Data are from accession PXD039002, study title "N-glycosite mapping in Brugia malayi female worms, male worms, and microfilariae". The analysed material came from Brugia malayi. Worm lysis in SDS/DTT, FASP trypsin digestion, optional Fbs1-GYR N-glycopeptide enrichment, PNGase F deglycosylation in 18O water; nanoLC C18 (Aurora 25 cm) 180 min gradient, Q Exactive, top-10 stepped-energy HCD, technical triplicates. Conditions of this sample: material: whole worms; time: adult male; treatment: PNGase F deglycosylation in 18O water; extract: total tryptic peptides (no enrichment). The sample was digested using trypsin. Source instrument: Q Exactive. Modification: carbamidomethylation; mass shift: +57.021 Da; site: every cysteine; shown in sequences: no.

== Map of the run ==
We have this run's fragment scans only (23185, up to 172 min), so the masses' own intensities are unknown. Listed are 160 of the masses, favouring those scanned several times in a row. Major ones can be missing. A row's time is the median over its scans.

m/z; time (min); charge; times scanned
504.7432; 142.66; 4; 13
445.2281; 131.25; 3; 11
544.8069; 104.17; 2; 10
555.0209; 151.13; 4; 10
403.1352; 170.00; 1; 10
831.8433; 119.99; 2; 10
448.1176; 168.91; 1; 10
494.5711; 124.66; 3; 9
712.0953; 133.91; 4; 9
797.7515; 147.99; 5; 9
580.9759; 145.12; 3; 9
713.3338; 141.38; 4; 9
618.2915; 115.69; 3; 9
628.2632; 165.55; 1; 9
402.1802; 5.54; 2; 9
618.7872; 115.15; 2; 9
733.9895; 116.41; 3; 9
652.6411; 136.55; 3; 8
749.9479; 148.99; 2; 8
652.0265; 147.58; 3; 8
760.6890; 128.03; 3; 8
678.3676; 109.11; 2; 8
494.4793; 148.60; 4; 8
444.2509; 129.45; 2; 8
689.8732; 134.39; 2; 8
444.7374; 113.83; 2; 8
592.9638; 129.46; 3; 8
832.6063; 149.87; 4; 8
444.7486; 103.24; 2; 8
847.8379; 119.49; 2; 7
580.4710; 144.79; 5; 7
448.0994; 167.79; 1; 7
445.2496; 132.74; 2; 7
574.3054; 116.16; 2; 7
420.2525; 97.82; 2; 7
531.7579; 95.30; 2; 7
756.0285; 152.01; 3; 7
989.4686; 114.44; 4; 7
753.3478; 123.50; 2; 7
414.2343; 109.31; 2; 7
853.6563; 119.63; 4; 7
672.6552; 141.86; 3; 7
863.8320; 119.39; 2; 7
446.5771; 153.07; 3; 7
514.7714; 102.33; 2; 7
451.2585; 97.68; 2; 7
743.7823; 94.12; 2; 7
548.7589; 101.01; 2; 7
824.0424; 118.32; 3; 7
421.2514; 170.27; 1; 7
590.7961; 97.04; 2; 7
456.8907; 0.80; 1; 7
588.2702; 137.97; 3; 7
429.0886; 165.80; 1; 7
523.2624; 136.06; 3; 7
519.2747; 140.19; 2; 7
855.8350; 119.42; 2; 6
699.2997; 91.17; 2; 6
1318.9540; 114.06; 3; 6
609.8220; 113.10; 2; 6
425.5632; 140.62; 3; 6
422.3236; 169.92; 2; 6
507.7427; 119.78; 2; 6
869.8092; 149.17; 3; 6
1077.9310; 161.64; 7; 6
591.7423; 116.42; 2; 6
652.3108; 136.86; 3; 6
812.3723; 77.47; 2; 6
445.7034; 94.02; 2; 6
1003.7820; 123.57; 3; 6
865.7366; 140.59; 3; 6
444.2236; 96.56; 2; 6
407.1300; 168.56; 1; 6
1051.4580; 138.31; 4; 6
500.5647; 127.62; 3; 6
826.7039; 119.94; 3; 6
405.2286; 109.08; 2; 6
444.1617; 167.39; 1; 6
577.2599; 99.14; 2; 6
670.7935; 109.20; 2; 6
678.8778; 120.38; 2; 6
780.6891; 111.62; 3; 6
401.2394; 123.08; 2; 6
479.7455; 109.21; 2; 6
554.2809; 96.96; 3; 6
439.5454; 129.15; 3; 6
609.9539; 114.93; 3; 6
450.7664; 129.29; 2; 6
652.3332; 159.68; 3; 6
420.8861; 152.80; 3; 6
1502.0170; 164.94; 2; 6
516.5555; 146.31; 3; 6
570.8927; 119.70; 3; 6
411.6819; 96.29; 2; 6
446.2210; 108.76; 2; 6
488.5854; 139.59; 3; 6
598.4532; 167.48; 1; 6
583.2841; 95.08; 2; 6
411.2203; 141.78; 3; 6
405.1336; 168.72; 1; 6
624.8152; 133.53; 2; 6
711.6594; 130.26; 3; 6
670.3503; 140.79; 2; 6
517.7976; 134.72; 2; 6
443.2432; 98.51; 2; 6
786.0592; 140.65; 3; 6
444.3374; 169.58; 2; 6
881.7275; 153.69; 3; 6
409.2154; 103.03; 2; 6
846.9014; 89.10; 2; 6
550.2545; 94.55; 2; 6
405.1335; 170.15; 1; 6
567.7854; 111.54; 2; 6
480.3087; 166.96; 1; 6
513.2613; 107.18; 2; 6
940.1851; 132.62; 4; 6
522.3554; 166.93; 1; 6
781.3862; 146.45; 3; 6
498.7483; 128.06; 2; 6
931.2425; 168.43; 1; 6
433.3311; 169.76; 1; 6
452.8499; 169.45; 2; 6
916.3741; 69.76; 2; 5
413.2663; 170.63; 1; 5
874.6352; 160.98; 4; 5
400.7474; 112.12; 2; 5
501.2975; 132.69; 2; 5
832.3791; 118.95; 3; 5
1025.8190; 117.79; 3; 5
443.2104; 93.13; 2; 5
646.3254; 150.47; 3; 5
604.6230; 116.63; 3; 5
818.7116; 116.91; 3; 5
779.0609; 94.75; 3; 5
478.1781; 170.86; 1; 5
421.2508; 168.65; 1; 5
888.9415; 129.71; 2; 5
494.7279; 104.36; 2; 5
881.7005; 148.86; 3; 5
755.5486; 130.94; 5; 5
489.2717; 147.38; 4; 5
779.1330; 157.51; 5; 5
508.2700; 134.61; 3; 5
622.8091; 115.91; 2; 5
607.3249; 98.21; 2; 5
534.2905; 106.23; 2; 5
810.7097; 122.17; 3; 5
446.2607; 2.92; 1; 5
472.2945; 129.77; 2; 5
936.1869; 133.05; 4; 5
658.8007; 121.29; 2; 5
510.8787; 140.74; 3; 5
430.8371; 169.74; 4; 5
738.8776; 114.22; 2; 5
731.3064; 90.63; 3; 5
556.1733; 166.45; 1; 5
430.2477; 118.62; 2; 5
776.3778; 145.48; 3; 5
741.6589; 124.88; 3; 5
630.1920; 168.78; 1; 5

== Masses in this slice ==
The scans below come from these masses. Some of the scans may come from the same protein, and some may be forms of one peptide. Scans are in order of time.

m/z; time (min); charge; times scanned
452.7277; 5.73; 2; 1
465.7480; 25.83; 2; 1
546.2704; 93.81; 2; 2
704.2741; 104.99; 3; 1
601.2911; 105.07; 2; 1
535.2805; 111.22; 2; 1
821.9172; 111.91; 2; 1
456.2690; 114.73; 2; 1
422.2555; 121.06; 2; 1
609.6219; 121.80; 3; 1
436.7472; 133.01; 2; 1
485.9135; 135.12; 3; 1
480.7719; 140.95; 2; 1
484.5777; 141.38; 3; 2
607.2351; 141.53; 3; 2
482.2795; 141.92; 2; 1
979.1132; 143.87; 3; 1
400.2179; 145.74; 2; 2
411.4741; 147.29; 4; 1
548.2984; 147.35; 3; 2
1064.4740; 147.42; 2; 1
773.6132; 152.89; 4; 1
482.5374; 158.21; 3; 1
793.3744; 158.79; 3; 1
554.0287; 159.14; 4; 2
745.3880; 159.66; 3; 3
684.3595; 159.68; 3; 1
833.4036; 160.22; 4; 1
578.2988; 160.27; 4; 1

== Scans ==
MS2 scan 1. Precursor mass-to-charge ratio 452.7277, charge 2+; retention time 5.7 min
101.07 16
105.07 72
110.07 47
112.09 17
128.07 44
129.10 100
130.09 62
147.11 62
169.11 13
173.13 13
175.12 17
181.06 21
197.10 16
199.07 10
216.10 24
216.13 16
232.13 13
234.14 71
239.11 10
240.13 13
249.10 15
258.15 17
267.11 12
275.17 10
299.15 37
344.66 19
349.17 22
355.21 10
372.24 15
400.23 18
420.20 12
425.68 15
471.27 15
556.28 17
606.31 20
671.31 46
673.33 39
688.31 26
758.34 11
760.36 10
Possible identities:
1) GGTPSRDSK | 60%
2) other | 40%
Source protein: BMA-FLAP-1 (Bma-flap-1, A0A0H5S9Q3), if the peptide is right
Fragment annotation: 112.09 [imm(R-NH3)], 129.10 [y1-H2O], 130.09 [y1-NH3], 147.11 [y1], 216.10 [b3], 216.13 [y2-H2O], 234.14 [y2], 349.17 [y3], 556.28 [b6], 671.31 [b7], 758.34 [b8]

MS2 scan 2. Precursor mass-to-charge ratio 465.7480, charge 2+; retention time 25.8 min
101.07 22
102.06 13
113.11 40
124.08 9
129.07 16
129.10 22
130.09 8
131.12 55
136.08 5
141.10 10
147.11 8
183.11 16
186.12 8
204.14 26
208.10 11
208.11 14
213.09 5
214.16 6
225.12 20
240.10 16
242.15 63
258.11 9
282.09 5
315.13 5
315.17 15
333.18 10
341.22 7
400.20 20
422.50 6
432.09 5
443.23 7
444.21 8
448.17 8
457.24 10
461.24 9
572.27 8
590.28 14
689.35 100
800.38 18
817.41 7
Possible identities:
1) LQVEQEGK | 99%
Source protein: Calcium-transporting ATPase (Bma-mca-3, A0A912GVM8)
Fragment annotation: 101.07 [imm(Q)], 102.06 [imm(E)], 129.10 [y1-H2O], 130.09 [y1-NH3], 147.11 [y1], 186.12 [y2-H2O], 204.14 [y2], 214.16 [a2], 225.12 [b2-NH3], 240.10 [internal EQ-H2O], 242.15 [b2], 258.11 [internal EQ], 315.13 [internal QEG], 315.17 [y3-H2O], 333.18 [y3], 341.22 [b3], 400.20 [y7-H2O^2+], 443.23 [y4-H2O], 444.21 [y4-NH3], 457.24 [prec-NH3^2+], 461.24 [y4], 572.27 [y5-H2O], 590.28 [y5], 689.35 [y6], 800.38 [y7-NH3], 817.41 [y7]

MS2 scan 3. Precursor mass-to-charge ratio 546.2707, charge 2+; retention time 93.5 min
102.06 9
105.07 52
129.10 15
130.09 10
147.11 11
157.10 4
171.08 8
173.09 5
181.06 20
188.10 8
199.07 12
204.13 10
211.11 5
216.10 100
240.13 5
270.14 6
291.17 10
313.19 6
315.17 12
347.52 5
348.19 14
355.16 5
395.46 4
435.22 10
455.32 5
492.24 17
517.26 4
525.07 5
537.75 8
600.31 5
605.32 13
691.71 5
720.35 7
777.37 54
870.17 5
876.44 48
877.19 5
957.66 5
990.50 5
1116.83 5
Possible identities:
1) SQVGDLGSGSGK | 99%
Source protein: ATPase inhibitor, mitochondrial (bma-mai-2, A0A0H5S4E0)
Fragment annotation: 129.10 [y1-H2O], 130.09 [y1-NH3], 147.11 [y1], 157.10 [internal VG], 188.10 [a2], 199.07 [b2-NH3], 204.13 [y2], 216.10 [b2], 291.17 [y3], 315.17 [b3], 348.19 [y4], 355.16 [b4-NH3], 435.22 [y5], 492.24 [y6], 537.75 [prec-NH3^2+], 605.32 [y7], 720.35 [y8], 777.37 [y9], 876.44 [y10]

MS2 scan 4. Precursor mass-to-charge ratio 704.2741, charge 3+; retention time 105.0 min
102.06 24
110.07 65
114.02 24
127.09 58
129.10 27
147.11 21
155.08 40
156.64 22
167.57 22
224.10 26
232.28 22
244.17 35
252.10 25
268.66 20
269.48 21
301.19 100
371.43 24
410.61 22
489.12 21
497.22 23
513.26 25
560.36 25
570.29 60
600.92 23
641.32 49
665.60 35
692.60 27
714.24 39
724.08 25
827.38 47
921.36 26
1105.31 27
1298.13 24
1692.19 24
Possible identities: not identified

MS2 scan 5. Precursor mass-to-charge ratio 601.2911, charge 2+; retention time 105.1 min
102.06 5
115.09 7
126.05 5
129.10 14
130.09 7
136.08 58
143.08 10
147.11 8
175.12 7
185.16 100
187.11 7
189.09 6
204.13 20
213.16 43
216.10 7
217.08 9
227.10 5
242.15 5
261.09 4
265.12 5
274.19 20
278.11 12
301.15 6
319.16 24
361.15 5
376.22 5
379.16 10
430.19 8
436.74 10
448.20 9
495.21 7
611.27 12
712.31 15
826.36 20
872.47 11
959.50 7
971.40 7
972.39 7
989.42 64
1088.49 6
Possible identities:
1) LVYNTYEN(+0.98)GK | 99%
Source protein: Galectin (bma-lec-4, A0A0K0J7D1)
Fragment annotation: 102.06 [imm(E)], 129.10 [y1-H2O], 130.09 [y1-NH3], 136.08 [imm(Y)], 147.11 [y1], 185.16 [a2], 187.11 [y2-NH3], 204.13 [y2], 213.16 [b2], 216.10 [internal NT], 265.12 [internal TY], 278.11 [internal YN], 301.15 [y3-H2O], 319.16 [y3], 361.15 [internal YNT-H2O], 376.22 [b3], 379.16 [internal YNT], 430.19 [y4-H2O], 448.20 [y4], 495.21 [y8^2+], 611.27 [y5], 712.31 [y6], 826.36 [y7], 971.40 [y8-H2O], 972.39 [y8-NH3], 989.42 [y8], 1088.49 [y9]

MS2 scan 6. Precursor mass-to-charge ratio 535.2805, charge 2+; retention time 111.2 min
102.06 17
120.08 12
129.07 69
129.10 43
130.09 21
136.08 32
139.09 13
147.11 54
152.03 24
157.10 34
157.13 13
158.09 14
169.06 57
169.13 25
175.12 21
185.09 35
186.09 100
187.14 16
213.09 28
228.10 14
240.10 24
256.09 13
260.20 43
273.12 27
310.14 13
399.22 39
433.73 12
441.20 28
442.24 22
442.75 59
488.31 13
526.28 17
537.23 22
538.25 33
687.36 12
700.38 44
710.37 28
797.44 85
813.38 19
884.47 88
Possible identities:
1) GQSPPDIDLK | 99%
Source protein: BMA-PAT-2 (bma-pat-2.1, A0A0I9R2P5)
Fragment annotation: 129.10 [y1-H2O], 130.09 [y1-NH3], 147.11 [y1], 157.10 [internal SP-CO], 158.09 [a2], 169.06 [b2-NH3], 185.09 [internal SP], 186.09 [b2], 213.09 [internal PD], 256.09 [b3-NH3], 260.20 [y2], 273.12 [b3], 310.14 [internal PPD], 399.22 [y7^2+], 433.73 [y8-H2O^2+], 441.20 [internal PDID], 488.31 [y4], 538.25 [internal PPDID], 700.38 [y6], 797.44 [y7], 884.47 [y8]

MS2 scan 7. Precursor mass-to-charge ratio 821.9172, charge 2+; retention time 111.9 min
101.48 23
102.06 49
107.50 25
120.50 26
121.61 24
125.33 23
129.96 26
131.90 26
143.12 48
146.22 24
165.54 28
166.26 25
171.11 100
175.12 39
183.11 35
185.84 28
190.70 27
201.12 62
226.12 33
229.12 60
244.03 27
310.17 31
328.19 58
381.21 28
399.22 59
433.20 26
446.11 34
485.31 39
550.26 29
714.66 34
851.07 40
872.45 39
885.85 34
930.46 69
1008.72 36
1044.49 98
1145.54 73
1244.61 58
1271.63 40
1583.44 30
Possible identities:
1) EVVAVTGDGTNDGPALK | 90%
Source protein: Calcium-transporting ATPase (Bma-mca-3, A0A912GVM8)
Fragment annotation: 102.06 [a1], 143.12 [internal VA-CO], 171.11 [internal VA], 201.12 [a2], 226.12 [internal GPA], 229.12 [b2], 310.17 [b3-H2O], 328.19 [b3], 381.21 [b4-H2O], 399.22 [b4], 485.31 [y5], 872.45 [y9], 1044.49 [y11], 1145.54 [y12], 1244.61 [y13]

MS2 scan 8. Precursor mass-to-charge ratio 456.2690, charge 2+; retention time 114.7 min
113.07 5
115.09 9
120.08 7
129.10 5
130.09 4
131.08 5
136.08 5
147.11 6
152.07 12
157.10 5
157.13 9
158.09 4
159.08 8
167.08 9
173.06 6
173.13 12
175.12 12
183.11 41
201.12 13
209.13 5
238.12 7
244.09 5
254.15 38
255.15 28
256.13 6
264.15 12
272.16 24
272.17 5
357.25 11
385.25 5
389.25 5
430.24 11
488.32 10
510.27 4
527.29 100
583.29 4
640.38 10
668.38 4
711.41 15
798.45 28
Possible identities:
1) ISALPSAPR | 99%
Source protein: BMA-PAT-2 (bma-pat-2.1, A0A0I9R2P5)
Fragment annotation: 131.08 [internal SA-CO], 158.09 [y1-NH3], 159.08 [internal SA], 173.13 [a2], 175.12 [y1], 183.11 [b2-H2O], 201.12 [b2], 238.12 [internal PSA-H2O], 254.15 [b3-H2O], 255.15 [y2-NH3], 256.13 [internal PSA], 264.15 [y5^2+], 272.16 [b3], 272.17 [y2], 357.25 [a4], 385.25 [b4], 430.24 [y4], 510.27 [y5-NH3], 527.29 [y5], 711.41 [y7], 798.45 [y8]

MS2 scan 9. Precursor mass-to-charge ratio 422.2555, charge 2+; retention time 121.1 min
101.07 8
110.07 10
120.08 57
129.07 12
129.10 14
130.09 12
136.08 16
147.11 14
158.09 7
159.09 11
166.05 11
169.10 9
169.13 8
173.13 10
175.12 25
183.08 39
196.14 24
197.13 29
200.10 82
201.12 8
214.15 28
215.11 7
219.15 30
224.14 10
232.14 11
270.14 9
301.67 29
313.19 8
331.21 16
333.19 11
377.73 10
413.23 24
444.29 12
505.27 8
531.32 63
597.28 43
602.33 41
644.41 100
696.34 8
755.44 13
Possible identities:
1) AQLSLVGR | 99%
Source protein: BMA-PAT-2 (bma-pat-2.1, A0A0I9R2P5)
Fragment annotation: 101.07 [imm(Q)], 158.09 [y1-NH3], 173.13 [internal LS-CO], 175.12 [y1], 183.08 [b2-NH3], 200.10 [b2], 201.12 [internal LS], 215.11 [y2-NH3], 232.14 [y2], 313.19 [b3], 331.21 [y3], 377.73 [y7-H2O^2+], 444.29 [y4], 531.32 [y5], 644.41 [y6], 755.44 [y7-NH3]

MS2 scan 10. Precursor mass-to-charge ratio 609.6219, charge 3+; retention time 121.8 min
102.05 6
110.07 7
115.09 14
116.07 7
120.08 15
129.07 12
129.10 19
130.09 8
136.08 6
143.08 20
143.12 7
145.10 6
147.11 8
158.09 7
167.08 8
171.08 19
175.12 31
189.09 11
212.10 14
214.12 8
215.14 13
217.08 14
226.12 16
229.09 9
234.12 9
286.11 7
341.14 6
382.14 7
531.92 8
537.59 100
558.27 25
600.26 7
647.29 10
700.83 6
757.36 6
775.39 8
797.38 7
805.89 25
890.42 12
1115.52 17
Possible identities:
1) TDPNNGLPQDKDELDR | 90%
Source protein: Calcium-transporting ATPase (Bma-mca-3, A0A912GVM8)
Fragment annotation: 102.05 [imm(E)], 158.09 [y1-NH3], 175.12 [y1], 189.09 [a2], 217.08 [b2], 286.11 [internal NNG], 341.14 [internal PQD], 537.59 [y14^3+], 558.27 [y9^2+], 647.29 [y5], 757.36 [y13^2+], 775.39 [y6], 797.38 [y14-NH3^2+], 805.89 [y14^2+], 890.42 [y7], 1115.52 [y9]

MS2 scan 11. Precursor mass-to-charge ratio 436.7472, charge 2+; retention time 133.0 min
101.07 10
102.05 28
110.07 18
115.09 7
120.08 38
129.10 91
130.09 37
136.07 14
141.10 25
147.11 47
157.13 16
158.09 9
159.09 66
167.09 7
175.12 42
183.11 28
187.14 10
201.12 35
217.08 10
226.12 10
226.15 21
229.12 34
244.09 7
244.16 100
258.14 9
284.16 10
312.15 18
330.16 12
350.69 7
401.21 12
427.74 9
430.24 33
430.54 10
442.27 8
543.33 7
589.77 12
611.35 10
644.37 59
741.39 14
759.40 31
Possible identities:
1) LDTIWPK | 99%
Source protein: Calcium-transporting ATPase (Bma-mca-3, A0A912GVM8)
Fragment annotation: 129.10 [y1-H2O], 130.09 [y1-NH3], 147.11 [y1], 159.09 [imm(W)], 201.12 [a2], 217.08 [internal DT], 226.15 [y2-H2O], 229.12 [b2], 244.16 [y2], 312.15 [b3-H2O], 330.16 [b3], 427.74 [prec-H2O^2+], 430.24 [y3], 543.33 [y4], 644.37 [y5], 741.39 [y6-H2O], 759.40 [y6]

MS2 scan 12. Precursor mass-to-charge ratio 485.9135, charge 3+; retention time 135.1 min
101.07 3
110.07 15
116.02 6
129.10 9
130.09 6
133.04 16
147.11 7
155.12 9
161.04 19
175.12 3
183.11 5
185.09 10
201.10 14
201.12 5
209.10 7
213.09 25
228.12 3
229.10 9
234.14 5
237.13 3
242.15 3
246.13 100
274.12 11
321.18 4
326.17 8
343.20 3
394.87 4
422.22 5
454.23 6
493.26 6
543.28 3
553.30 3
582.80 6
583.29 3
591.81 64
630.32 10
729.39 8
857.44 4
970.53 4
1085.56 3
Possible identities:
1) CIPDLQVHATSSK | 99%
Source protein: BMA-PAT-2 (bma-pat-2.1, A0A0I9R2P5)
Fragment annotation: 101.07 [imm(Q)], 110.07 [imm(H)], 129.10 [y1-H2O], 130.09 [y1-NH3], 133.04 [a1], 147.11 [y1], 185.09 [internal PD-CO], 209.10 [internal HA], 213.09 [internal PD], 234.14 [y2], 237.13 [internal VH], 242.15 [internal LQ], 246.13 [a2], 274.12 [b2], 321.18 [y3], 326.17 [internal IPD], 394.87 [y11^3+], 422.22 [y4], 454.23 [internal PDLQ], 493.26 [y5], 543.28 [y10^2+], 553.30 [internal PDLQV], 582.80 [y11-H2O^2+], 583.29 [y11-NH3^2+], 591.81 [y11^2+], 630.32 [y6], 729.39 [y7], 857.44 [y8], 970.53 [y9], 1085.56 [y10]

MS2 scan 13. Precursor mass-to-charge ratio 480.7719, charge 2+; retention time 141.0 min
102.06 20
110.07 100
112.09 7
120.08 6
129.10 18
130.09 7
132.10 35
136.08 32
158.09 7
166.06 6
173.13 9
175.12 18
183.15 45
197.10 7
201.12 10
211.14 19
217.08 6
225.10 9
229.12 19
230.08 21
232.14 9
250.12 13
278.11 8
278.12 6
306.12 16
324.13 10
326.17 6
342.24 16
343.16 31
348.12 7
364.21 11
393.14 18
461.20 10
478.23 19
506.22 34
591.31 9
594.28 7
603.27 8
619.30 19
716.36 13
Possible identities:
1) IDNYIPIL | 99%
Source protein: V-type proton ATPase subunit (Bma-vha-16, A0A1I9G668)
Fragment annotation: 132.10 [y1], 136.08 [imm(Y)], 201.12 [a2], 229.12 [b2], 342.24 [y3], 343.16 [b3], 393.14 [internal DNY], 478.23 [a4], 506.22 [b4], 591.31 [a5], 619.30 [b5], 716.36 [b6]

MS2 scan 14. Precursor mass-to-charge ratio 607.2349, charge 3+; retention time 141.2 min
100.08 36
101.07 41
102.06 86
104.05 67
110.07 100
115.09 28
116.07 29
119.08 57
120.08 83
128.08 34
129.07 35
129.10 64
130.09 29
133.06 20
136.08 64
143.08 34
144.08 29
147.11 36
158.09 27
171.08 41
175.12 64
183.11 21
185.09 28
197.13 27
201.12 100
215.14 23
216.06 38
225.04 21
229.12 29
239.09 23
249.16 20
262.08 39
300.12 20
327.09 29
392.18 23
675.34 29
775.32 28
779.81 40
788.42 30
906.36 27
Possible identities:
1) TCSTEFGMMACEHMK | 90%
Source protein: BMA-PAT-2 (bma-pat-2.1, A0A0I9R2P5)
Fragment annotation: 102.06 [imm(E)], 104.05 [imm(M)], 110.07 [imm(H)], 120.08 [imm(F)], 129.10 [y1-H2O], 130.09 [y1-NH3], 147.11 [y1], 262.08 [b2], 775.32 [y6], 779.81 [y13^2+], 906.36 [y7]

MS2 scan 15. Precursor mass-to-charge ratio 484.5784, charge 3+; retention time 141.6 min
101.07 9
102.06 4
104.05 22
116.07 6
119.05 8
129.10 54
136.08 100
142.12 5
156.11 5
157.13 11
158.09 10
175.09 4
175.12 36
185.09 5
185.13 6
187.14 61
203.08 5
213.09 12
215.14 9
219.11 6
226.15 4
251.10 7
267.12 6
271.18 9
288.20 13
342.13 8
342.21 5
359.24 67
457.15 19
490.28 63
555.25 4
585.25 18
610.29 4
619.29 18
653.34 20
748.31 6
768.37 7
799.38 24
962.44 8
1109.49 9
Possible identities:
1) TIKPDEDYMALR | 99%
Source protein: Galectin (bma-lec-4, A0A0K0J7D1)
Fragment annotation: 102.06 [imm(E)], 104.05 [imm(M)], 136.08 [imm(Y)], 157.13 [internal AL-CO], 158.09 [y1-NH3], 175.09 [internal MA-CO], 175.12 [y1], 185.09 [internal PD-CO], 185.13 [internal AL], 187.14 [a2], 203.08 [internal MA], 213.09 [internal PD], 215.14 [b2], 226.15 [internal KP], 271.18 [y2-NH3], 288.20 [y2], 342.13 [internal PDE], 342.21 [y3-NH3], 359.24 [y3], 457.15 [internal PDED], 490.28 [y4], 555.25 [y9^2+], 610.29 [y10-H2O^2+], 619.29 [y10^2+], 653.34 [y5], 768.37 [y6], 799.38 [b7], 962.44 [b8], 1109.49 [y9]

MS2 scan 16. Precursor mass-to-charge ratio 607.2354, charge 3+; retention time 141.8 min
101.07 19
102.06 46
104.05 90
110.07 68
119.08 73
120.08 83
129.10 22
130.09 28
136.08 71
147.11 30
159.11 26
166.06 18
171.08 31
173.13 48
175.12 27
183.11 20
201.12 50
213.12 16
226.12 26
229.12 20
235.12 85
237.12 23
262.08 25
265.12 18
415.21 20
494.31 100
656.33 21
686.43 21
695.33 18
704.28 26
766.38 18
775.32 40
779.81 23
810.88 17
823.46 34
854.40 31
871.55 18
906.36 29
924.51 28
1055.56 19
Same precursor as scan 14. Shared peaks include that scan's b2, y1, y6, y7 and y13^2+.
Possible identities:
1) TCSTEFGMMACEHMK | 90%
Source protein: BMA-PAT-2 (bma-pat-2.1, A0A0I9R2P5)
Fragment annotation: 102.06 [imm(E)], 104.05 [imm(M)], 110.07 [imm(H)], 120.08 [imm(F)], 129.10 [y1-H2O], 130.09 [y1-NH3], 147.11 [y1], 262.08 [b2], 415.21 [y3], 704.28 [y5], 775.32 [y6], 779.81 [y13^2+], 906.36 [y7]

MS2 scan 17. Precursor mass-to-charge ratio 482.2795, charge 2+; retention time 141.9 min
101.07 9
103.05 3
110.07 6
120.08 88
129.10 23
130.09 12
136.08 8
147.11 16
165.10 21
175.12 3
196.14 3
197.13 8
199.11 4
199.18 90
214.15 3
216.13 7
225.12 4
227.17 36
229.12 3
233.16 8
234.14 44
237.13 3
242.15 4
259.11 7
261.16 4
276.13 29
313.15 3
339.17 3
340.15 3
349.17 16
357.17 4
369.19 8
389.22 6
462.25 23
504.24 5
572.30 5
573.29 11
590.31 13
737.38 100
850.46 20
Possible identities:
1) LLFQLDSK | 99%
Source protein: BMA-PAT-2 (bma-pat-2.1, A0A0I9R2P5)
Fragment annotation: 101.07 [imm(Q)], 120.08 [imm(F)], 129.10 [y1-H2O], 130.09 [y1-NH3], 147.11 [y1], 199.18 [a2], 214.15 [internal QL-CO], 216.13 [y2-H2O], 227.17 [b2], 229.12 [internal LD], 233.16 [internal LF-CO], 234.14 [y2], 242.15 [internal QL], 261.16 [internal LF], 276.13 [internal FQ], 349.17 [y3], 357.17 [internal QLD], 369.19 [y6^2+], 389.22 [internal LFQ], 462.25 [y4], 504.24 [internal FQLD], 572.30 [y5-H2O], 573.29 [y5-NH3], 590.31 [y5], 737.38 [y6], 850.46 [y7]

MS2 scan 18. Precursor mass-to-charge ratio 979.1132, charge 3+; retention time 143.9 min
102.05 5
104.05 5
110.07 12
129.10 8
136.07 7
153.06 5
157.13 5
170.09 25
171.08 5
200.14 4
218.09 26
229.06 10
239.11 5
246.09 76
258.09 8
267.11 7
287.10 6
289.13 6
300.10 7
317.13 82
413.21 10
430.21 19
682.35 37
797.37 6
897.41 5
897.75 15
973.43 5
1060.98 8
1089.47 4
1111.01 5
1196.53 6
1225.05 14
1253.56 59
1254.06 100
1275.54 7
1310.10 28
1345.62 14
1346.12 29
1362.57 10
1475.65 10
Possible identities:
1) NMAIGGGDVTSTENILSGEYEDPATHEK | 90%
Source protein: Calcium-transporting ATPase (Bma-mca-3, A0A912GVM8)
Fragment annotation: 102.05 [imm(E)], 104.05 [imm(M)], 110.07 [imm(H)], 129.10 [y1-H2O], 136.07 [imm(Y)], 218.09 [a2], 229.06 [b2-NH3], 239.11 [internal TH], 246.09 [b2], 267.11 [internal HE], 287.10 [internal GGGD], 289.13 [a3], 300.10 [b3-NH3], 317.13 [b3], 413.21 [y3], 430.21 [b4], 682.35 [y6], 797.37 [y7], 897.41 [y26^3+], 897.75 [y26^3+ 13C], 973.43 [prec-NH3^3+], 1060.98 [y19^2+], 1089.47 [y9], 1196.53 [y22^2+], 1225.05 [y23^2+], 1253.56 [y24^2+], 1254.06 [y24^2+ 13C], 1275.54 [y11], 1310.10 [y25^2+], 1345.62 [y26^2+], 1346.12 [y26^2+ 13C], 1362.57 [y12], 1475.65 [y13]

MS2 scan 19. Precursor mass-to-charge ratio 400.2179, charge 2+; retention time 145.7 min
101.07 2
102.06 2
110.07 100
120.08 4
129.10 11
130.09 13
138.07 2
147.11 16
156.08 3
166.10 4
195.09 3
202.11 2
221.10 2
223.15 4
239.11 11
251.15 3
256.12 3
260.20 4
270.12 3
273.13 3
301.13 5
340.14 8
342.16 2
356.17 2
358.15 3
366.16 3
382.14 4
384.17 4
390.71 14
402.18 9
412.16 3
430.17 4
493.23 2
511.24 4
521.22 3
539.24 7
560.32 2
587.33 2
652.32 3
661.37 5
Possible identities: not identified

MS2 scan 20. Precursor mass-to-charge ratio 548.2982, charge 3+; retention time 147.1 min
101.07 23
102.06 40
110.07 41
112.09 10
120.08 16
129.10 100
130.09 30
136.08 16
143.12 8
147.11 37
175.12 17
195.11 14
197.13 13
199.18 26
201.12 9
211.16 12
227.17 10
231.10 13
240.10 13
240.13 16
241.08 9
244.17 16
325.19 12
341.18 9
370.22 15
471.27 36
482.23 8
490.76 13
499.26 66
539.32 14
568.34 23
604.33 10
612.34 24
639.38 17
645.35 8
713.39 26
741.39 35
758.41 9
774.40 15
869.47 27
Possible identities:
1) RVNELEKEEQQLK | 99%
Source protein: ATPase inhibitor, mitochondrial (bma-mai-2, A0A0H5S4E0)
Fragment annotation: 101.07 [imm(Q)], 102.06 [imm(E)], 112.09 [imm(R-NH3)], 120.08 [b2-NH3^2+], 129.10 [y1-H2O], 130.09 [y1-NH3], 147.11 [y1], 370.22 [b3], 471.27 [a4], 482.23 [b4-NH3], 490.76 [b8-H2O^2+], 499.26 [b4], 612.34 [b5], 645.35 [y5], 713.39 [a6], 741.39 [b6], 774.40 [y6]

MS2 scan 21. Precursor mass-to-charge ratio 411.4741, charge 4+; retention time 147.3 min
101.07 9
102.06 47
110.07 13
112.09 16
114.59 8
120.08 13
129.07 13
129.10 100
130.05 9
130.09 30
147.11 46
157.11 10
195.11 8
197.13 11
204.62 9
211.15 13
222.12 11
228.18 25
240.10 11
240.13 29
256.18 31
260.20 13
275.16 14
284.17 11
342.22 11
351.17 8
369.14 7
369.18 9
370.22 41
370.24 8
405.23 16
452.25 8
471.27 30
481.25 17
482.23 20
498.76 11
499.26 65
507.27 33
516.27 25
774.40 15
The same neutral mass as scan 20, at another charge and at about the same time. Recurring here: scan 20's b3, b4, y1 and y6.
Possible identities:
1) RVNELEKEEQQLK | 99%
Source protein: ATPase inhibitor, mitochondrial (bma-mai-2, A0A0H5S4E0)
Fragment annotation: 101.07 [imm(Q)], 102.06 [imm(E)], 112.09 [imm(R-NH3)], 120.08 [b2-NH3^2+], 129.10 [y1-H2O], 130.09 [y1-NH3], 147.11 [y1], 228.18 [a2], 256.18 [b2], 260.20 [y2], 342.22 [a3], 370.22 [b3], 370.24 [y3-H2O], 471.27 [a4], 481.25 [b4-H2O], 482.23 [b4-NH3], 499.26 [b4], 507.27 [y8-H2O^2+], 516.27 [y8^2+], 774.40 [y6]

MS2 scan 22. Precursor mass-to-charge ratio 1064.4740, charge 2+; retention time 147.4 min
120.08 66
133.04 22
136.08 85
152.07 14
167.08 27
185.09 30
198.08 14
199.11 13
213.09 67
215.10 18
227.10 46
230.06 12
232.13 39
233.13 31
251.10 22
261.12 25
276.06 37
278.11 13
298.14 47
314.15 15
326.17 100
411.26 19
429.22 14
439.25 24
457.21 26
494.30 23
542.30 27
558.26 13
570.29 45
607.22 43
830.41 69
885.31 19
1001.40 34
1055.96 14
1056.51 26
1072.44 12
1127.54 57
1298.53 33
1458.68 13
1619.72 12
Possible identities:
1) LPDLMPYPEAPSFCDYNV | 90%
Source protein: Pepsin-I3 domain-containing protein (A0A5S6P7C0)
Fragment annotation: 120.08 [imm(F)], 133.04 [imm(C(cam))], 136.08 [imm(Y)], 167.08 [internal PS-H2O], 185.09 [internal PS], 199.11 [internal PE-CO], 213.09 [internal PD], 215.10 [y2-NH3], 227.10 [internal PE], 232.13 [y2], 233.13 [internal PY-CO], 261.12 [internal PY], 276.06 [internal CD], 278.11 [internal YN], 298.14 [internal PEA], 326.17 [b3], 411.26 [a4], 439.25 [b4], 457.21 [internal PDLM], 542.30 [a5], 558.26 [internal PYPEA], 570.29 [b5], 607.22 [internal PSFCD], 830.41 [b7], 1001.40 [y8], 1055.96 [prec-NH3^2+], 1056.51 [b9], 1072.44 [y9], 1127.54 [b10], 1298.53 [y11]

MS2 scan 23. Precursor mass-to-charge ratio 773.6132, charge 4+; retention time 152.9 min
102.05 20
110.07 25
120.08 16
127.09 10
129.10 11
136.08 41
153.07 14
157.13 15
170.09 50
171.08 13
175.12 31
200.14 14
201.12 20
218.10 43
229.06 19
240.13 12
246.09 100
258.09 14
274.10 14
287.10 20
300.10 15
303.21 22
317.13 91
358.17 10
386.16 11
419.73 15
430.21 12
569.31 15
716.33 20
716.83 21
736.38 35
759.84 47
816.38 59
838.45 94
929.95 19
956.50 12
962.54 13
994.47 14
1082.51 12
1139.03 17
Relative to scan 18, this peptide measures about 156.11 Da heavier. Recurring here: that scan's b2, b3 and b4. Shifted by that mass, divided by the ion's charge: that scan's y3 to 569.31 (y4 here), y6 to 838.45 (y7 here), y19^2+ to 1139.03 (y20^2+ here).
Possible identities:
1) NMAIGGGDVTSTENILSGEYEDPATHEKR | 99%
Source protein: Calcium-transporting ATPase (Bma-mca-3, A0A912GVM8)
Fragment annotation: 102.05 [imm(E)], 110.07 [imm(H)], 136.08 [imm(Y)], 175.12 [y1], 201.12 [internal VT], 218.10 [a2], 229.06 [b2-NH3], 246.09 [b2], 274.10 [internal SGE], 287.10 [internal GGGD], 300.10 [b3-NH3], 303.21 [y2], 317.13 [b3], 419.73 [y7^2+], 430.21 [b4], 569.31 [y4], 716.33 [y12^2+], 716.83 [y12^2+ 13C], 759.84 [y13^2+], 816.38 [y14^2+], 838.45 [y7], 929.95 [y16^2+], 994.47 [y17^2+], 1082.51 [y9], 1139.03 [y20^2+]

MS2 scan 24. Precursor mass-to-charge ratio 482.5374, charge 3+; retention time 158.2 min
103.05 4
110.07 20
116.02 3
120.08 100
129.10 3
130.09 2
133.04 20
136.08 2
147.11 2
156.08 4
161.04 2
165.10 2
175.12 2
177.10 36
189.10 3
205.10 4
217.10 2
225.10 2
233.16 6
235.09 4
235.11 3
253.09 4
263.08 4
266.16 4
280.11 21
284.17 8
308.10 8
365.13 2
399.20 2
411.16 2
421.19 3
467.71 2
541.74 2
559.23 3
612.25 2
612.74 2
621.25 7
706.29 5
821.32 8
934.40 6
Possible identities:
1) GFCFLDFCDHK | 99%
Source protein: BMA-HRP-2, isoform a (Bma-hrp-2, A0A0I9NB42)
Fragment annotation: 110.07 [imm(H)], 120.08 [imm(F)], 129.10 [y1-H2O], 130.09 [y1-NH3], 133.04 [imm(C(cam))], 147.11 [y1], 177.10 [a2], 205.10 [b2], 225.10 [internal DH-CO], 253.09 [internal DH], 266.16 [y2-H2O], 280.11 [internal FC-CO], 284.17 [y2], 308.10 [internal FC], 365.13 [b3], 399.20 [y3], 411.16 [y6^2+], 421.19 [internal CFL], 467.71 [y7^2+], 559.23 [y4], 612.25 [y9-H2O^2+], 612.74 [y9-NH3^2+], 621.25 [y9^2+], 706.29 [y5], 821.32 [y6], 934.40 [y7]

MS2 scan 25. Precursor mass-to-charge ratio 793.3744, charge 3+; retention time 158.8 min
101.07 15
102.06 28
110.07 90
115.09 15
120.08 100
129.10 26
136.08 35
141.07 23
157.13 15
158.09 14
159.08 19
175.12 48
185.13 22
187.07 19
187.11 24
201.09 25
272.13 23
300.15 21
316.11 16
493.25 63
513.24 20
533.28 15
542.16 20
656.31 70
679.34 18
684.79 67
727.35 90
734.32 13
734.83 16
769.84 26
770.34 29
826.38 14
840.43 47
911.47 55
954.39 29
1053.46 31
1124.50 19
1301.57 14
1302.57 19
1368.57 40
Possible identities:
1) ADILHECDVAEDVAIAYGFNR | 99%
Source protein: Phenylalanine--tRNA ligase beta subunit (bma-fars-3, A0A0I9R2Y5)
Fragment annotation: 102.06 [imm(E)], 110.07 [imm(H)], 120.08 [imm(F)], 136.08 [imm(Y)], 157.13 [internal AI-CO], 158.09 [y1-NH3], 159.08 [a2], 175.12 [y1], 185.13 [internal AI], 187.07 [b2], 201.09 [internal AE], 272.13 [y2-NH3], 300.15 [b3], 316.11 [internal AED], 493.25 [y4], 542.16 [internal HECD], 656.31 [y5], 679.34 [b6], 684.79 [b12^2+], 727.35 [y6], 734.32 [b13^2+], 734.83 [b13^2+ 13C], 769.84 [b14^2+], 770.34 [b14^2+ 13C], 826.38 [b15^2+], 840.43 [y7], 911.47 [y8], 954.39 [b8], 1053.46 [b9], 1124.50 [b10], 1368.57 [b12]

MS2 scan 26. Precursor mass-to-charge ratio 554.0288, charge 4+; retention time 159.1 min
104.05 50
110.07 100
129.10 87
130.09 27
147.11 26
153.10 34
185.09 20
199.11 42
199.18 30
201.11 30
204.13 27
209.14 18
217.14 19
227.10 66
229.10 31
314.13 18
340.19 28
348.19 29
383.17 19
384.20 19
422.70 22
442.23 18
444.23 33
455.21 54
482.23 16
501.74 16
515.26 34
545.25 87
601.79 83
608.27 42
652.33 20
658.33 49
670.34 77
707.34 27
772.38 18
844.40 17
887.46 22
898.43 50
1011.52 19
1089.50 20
Possible identities:
1) KSPELDPMLLSGTHVMEGSGK | 99%
Source protein: Calcium-transporting ATPase (Bma-mca-3, A0A912GVM8)
Fragment annotation: 104.05 [imm(M)], 110.07 [imm(H)], 129.10 [y1-H2O], 130.09 [y1-NH3], 147.11 [y1], 185.09 [internal SP], 199.11 [b2-NH3], 201.11 [internal PM-CO], 204.13 [y2], 227.10 [internal PE], 229.10 [internal PM], 314.13 [internal SPE], 340.19 [internal PEL], 348.19 [y4], 383.17 [internal SGTH], 384.20 [b7^2+], 422.70 [y8^2+], 442.23 [b4], 455.21 [internal PELD], 501.74 [y10^2+], 515.26 [y15^3+], 545.25 [y11^2+], 601.79 [y12^2+], 608.27 [y6], 652.33 [b6-H2O], 658.33 [y13^2+], 670.34 [b6], 707.34 [y7], 772.38 [y15^2+], 844.40 [y8], 898.43 [b8], 1011.52 [b9], 1089.50 [y11]

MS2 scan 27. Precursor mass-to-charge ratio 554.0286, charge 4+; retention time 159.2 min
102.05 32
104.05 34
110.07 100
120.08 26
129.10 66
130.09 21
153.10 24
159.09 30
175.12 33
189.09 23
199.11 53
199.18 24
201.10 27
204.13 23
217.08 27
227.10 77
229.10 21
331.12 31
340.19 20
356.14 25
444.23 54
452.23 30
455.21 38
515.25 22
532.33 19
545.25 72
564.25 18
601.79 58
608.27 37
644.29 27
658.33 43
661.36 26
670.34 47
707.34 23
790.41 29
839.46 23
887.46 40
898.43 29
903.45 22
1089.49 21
The same precursor as scan 26 and at about the same time. Shared peaks include scan 26's y2, y6, y7, y11, y11^2+, y12^2+, y13^2+ and y15^3+.
Possible identities:
1) KSPELDPMLLSGTHVMEGSGK | 90%
Source protein: Calcium-transporting ATPase (Bma-mca-3, A0A912GVM8)
Fragment annotation: 102.05 [imm(E)], 104.05 [imm(M)], 110.07 [imm(H)], 129.10 [y1-H2O], 130.09 [y1-NH3], 199.11 [b2-NH3], 201.10 [internal PM-CO], 204.13 [y2], 227.10 [internal PE], 229.10 [internal PM], 331.12 [internal EGSG], 340.19 [internal PEL], 455.21 [internal PELD], 515.25 [y15^3+], 545.25 [y11^2+], 601.79 [y12^2+], 608.27 [y6], 658.33 [y13^2+], 670.34 [b6], 707.34 [y7], 898.43 [b8], 1089.49 [y11]

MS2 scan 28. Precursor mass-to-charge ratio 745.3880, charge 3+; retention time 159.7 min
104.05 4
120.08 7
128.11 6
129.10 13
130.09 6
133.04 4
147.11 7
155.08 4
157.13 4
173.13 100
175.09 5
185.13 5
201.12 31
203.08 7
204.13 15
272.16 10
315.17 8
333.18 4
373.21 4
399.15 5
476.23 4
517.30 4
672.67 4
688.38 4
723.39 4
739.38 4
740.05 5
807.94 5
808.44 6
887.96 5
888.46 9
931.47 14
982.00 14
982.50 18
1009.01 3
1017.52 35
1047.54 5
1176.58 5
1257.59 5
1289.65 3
Possible identities:
1) SIATSCGILRPGEDFIALEGK | 90%
Source protein: Calcium-transporting ATPase (Bma-mca-3, A0A912GVM8)
Fragment annotation: 120.08 [imm(F)], 129.10 [y1-H2O], 130.09 [y1-NH3], 133.04 [imm(C(cam))], 147.11 [y1], 155.08 [internal PG], 157.13 [internal IA-CO], 173.13 [a2], 185.13 [internal IA], 201.12 [b2], 204.13 [y2], 272.16 [b3], 315.17 [y3-H2O], 333.18 [y3], 373.21 [b4], 399.15 [internal PGED], 517.30 [y5], 739.38 [prec-H2O^3+], 807.94 [y15^2+], 808.44 [y15^2+ 13C], 887.96 [y16^2+], 888.46 [y16^2+ 13C], 931.47 [y17^2+], 982.00 [y18^2+], 982.50 [y18^2+ 13C], 1009.01 [y19-NH3^2+], 1017.52 [y19^2+]
Probably mixed in: MALEDMIVLAEEK (2+), giving 203.08 [b2], 476.23 [y4], 688.38 [y6], 1047.54 [y9], 1176.58 [y10]

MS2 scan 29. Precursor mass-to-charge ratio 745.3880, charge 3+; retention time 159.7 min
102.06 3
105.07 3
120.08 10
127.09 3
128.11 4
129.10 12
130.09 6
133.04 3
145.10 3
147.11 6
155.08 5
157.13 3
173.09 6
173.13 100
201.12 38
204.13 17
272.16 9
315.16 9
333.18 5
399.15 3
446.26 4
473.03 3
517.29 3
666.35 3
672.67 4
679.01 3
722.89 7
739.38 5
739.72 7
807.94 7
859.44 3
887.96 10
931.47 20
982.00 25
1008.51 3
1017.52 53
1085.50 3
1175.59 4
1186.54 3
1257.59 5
Same precursor as scan 28 and at about the same time. Recurring here: that scan's y2, y3, y5, y15^2+, y16^2+, y17^2+, y18^2+ and y19^2+.
Possible identities:
1) SIATSCGILRPGEDFIALEGK | 99%
Source protein: Calcium-transporting ATPase (Bma-mca-3, A0A912GVM8)
Fragment annotation: 102.06 [imm(E)], 120.08 [imm(F)], 127.09 [internal PG-CO], 129.10 [y1-H2O], 130.09 [y1-NH3], 133.04 [imm(C(cam))], 145.10 [internal AT-CO], 147.11 [y1], 155.08 [internal PG], 173.09 [internal AT], 173.13 [a2], 201.12 [b2], 204.13 [y2], 272.16 [b3], 315.16 [y3-H2O], 333.18 [y3], 399.15 [internal PGED], 446.26 [y4], 517.29 [y5], 666.35 [y12^2+], 722.89 [y13^2+], 739.38 [prec-H2O^3+], 739.72 [prec-H2O^3+ 13C], 807.94 [y15^2+], 887.96 [y16^2+], 931.47 [y17^2+], 982.00 [y18^2+], 1008.51 [y19-H2O^2+], 1017.52 [y19^2+], 1175.59 [y11]

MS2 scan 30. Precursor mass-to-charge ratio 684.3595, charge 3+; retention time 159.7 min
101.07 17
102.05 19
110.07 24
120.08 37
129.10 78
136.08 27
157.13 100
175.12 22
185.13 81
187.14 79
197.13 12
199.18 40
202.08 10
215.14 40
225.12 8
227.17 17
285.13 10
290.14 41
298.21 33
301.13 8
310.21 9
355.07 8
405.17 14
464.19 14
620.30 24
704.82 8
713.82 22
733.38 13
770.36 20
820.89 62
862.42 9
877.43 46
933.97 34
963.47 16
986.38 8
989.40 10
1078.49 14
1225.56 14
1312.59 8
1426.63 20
Possible identities:
1) AIIITINSFDTELSKDDR | 99%
Source protein: V-type proton ATPase subunit (Bma-vha-16, A0A1I9G668)
Fragment annotation: 102.05 [imm(E)], 120.08 [imm(F)], 157.13 [a2], 175.12 [y1], 185.13 [b2], 187.14 [internal IT-CO], 197.13 [internal IT-H2O], 199.18 [internal II-CO], 202.08 [internal NS], 215.14 [internal IT], 227.17 [internal II], 290.14 [y2], 298.21 [b3], 405.17 [y3], 620.30 [y5], 704.82 [y12-H2O^2+], 713.82 [y12^2+], 733.38 [y6], 770.36 [y13^2+], 820.89 [y14^2+], 862.42 [y7], 877.43 [y15^2+], 933.97 [y16^2+], 963.47 [y8], 1078.49 [y9], 1225.56 [y10], 1312.59 [y11], 1426.63 [y12]

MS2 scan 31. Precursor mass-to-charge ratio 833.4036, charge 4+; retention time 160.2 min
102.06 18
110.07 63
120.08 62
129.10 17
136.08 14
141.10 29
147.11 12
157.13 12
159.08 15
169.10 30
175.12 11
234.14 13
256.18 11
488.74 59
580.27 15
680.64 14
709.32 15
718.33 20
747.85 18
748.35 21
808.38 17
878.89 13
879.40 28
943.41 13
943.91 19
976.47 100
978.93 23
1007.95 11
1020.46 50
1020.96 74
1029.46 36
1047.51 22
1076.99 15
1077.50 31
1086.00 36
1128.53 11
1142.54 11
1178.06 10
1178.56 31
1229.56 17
Possible identities:
1) RVPNTQSESETHQFDEATLLAPAVENMTSK | 99%
Source protein: BMA-PES-22 (Bma-pes-22, A0A0K0JGC2)
Fragment annotation: 102.06 [imm(E)], 110.07 [imm(H)], 120.08 [b2-NH3^2+], 129.10 [y1-H2O], 141.10 [internal AP-CO], 147.11 [y1], 169.10 [internal AP], 234.14 [y2], 256.18 [b2], 488.74 [y9^2+], 580.27 [y5], 709.32 [y6], 747.85 [b13^2+], 748.35 [b13^2+ 13C], 808.38 [y7], 878.89 [b15^2+], 879.40 [b15^2+ 13C], 943.41 [b16^2+], 943.91 [b16^2+ 13C], 976.47 [y9], 978.93 [b17^2+], 1020.46 [b18-H2O^2+], 1020.96 [b18-NH3^2+], 1029.46 [b18^2+], 1047.51 [y10], 1076.99 [b19-H2O^2+], 1077.50 [b19-NH3^2+], 1086.00 [b19^2+], 1128.53 [b10], 1142.54 [b20^2+], 1178.06 [b21^2+], 1229.56 [b11]

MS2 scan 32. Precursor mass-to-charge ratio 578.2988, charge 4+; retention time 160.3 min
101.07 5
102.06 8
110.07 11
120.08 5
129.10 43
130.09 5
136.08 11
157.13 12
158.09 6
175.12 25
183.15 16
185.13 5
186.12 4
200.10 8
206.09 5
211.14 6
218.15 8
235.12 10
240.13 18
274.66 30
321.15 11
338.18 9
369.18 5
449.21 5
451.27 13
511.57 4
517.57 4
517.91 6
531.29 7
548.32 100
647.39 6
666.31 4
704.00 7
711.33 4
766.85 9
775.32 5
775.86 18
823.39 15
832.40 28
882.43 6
Possible identities:
1) EKETDQNKPHVDEIVPIYR | 90%
Source protein: GOLD domain-containing protein (Bm17766, A0A4E9FQG6)
Fragment annotation: 101.07 [imm(Q)], 102.06 [a1], 110.07 [imm(H)], 136.08 [imm(Y)], 158.09 [y1-NH3], 175.12 [y1], 183.15 [internal PI-CO], 211.14 [internal PI], 235.12 [internal PH], 240.13 [b2-H2O], 274.66 [y4^2+], 321.15 [y2-NH3], 338.18 [y2], 369.18 [b3-H2O], 449.21 [internal PHVD], 451.27 [y3], 517.57 [b13^3+], 517.91 [b13^3+ 13C], 531.29 [y4-NH3], 548.32 [y4], 647.39 [y5], 711.33 [b12^2+], 766.85 [b13-H2O^2+], 775.86 [b13^2+], 823.39 [b14-H2O^2+], 832.40 [b14^2+]

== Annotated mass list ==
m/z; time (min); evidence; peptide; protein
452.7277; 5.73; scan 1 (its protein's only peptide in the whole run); GGTPSRDSK (uncertain); Bma-flap-1, if the peptide is right (rests on one peptide)
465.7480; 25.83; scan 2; LQVEQEGK; Bma-mca-3
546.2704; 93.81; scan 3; SQVGDLGSGSGK; bma-mai-2
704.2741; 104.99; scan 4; no label; -
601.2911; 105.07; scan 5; LVYNTYEN(+0.98)GK; bma-lec-4
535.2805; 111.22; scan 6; GQSPPDIDLK; bma-pat-2.1
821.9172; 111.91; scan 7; EVVAVTGDGTNDGPALK; Bma-mca-3
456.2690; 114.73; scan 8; ISALPSAPR; bma-pat-2.1
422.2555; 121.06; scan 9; AQLSLVGR; bma-pat-2.1
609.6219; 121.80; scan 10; TDPNNGLPQDKDELDR; Bma-mca-3
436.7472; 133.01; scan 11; LDTIWPK; Bma-mca-3
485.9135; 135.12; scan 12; CIPDLQVHATSSK; bma-pat-2.1
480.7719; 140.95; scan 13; IDNYIPIL; Bma-vha-16
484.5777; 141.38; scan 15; TIKPDEDYMALR; bma-lec-4
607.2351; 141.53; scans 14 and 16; TCSTEFGMMACEHMK; bma-pat-2.1
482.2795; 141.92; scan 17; LLFQLDSK; bma-pat-2.1
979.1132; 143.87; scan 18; NMAIGGGDVTSTENILSGEYEDPATHEK; Bma-mca-3
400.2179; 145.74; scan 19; no label; -
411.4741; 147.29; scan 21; RVNELEKEEQQLK; bma-mai-2
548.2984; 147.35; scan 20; RVNELEKEEQQLK; bma-mai-2
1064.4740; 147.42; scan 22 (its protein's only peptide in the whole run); LPDLMPYPEAPSFCDYNV; Pepsin-I3 domain-containing protein (A0A5S6P7C0) (rests on one peptide)
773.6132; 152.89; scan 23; NMAIGGGDVTSTENILSGEYEDPATHEKR; Bma-mca-3
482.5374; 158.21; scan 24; GFCFLDFCDHK; Bma-hrp-2
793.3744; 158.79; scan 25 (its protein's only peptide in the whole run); ADILHECDVAEDVAIAYGFNR; bma-fars-3 (rests on one peptide)
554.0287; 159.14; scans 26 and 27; KSPELDPMLLSGTHVMEGSGK; Bma-mca-3
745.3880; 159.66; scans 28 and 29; SIATSCGILRPGEDFIALEGK; Bma-mca-3
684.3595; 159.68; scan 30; AIIITINSFDTELSKDDR; Bma-vha-16
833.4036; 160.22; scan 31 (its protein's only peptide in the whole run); RVPNTQSESETHQFDEATLLAPAVENMTSK; Bma-pes-22 (rests on one peptide)
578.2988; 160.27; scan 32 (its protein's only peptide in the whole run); EKETDQNKPHVDEIVPIYR; GOLD domain-containing protein (A0A4E9FQG6) (rests on one peptide)

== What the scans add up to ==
- Scans 2, 7, 10, 11, 18, 23, 26, 27, 28 and 29: 8 peptides of Calcium-transporting ATPase (Bma-mca-3, A0A912GVM8). These scans cover residues 28-43, 209-229, 693-713, 731-737, 766-782, 1045-1073 and 1147-1154 of its 1174 residues.
- Scans 3, 20 and 21: 2 peptides of ATPase inhibitor, mitochondrial (bma-mai-2, A0A0H5S4E0). These scans cover residues 22-33 and 106-118 of its 120 residues.
- Scans 5 and 15: 2 peptides of Galectin (bma-lec-4, A0A0K0J7D1). These scans cover residues 99-108 and 286-297 of its 311 residues.
- Scans 6, 8, 9, 12, 14, 16 and 17: 6 peptides of BMA-PAT-2 (bma-pat-2.1, A0A0I9R2P5). These scans cover residues 391-405, 414-431, 546-558, 690-697 and 944-952 of its 1003 residues.
- Scans 13 and 30: 2 peptides of V-type proton ATPase subunit (Bma-vha-16, A0A1I9G668). These scans cover residues 246-263 and 370-377 of its 377 residues.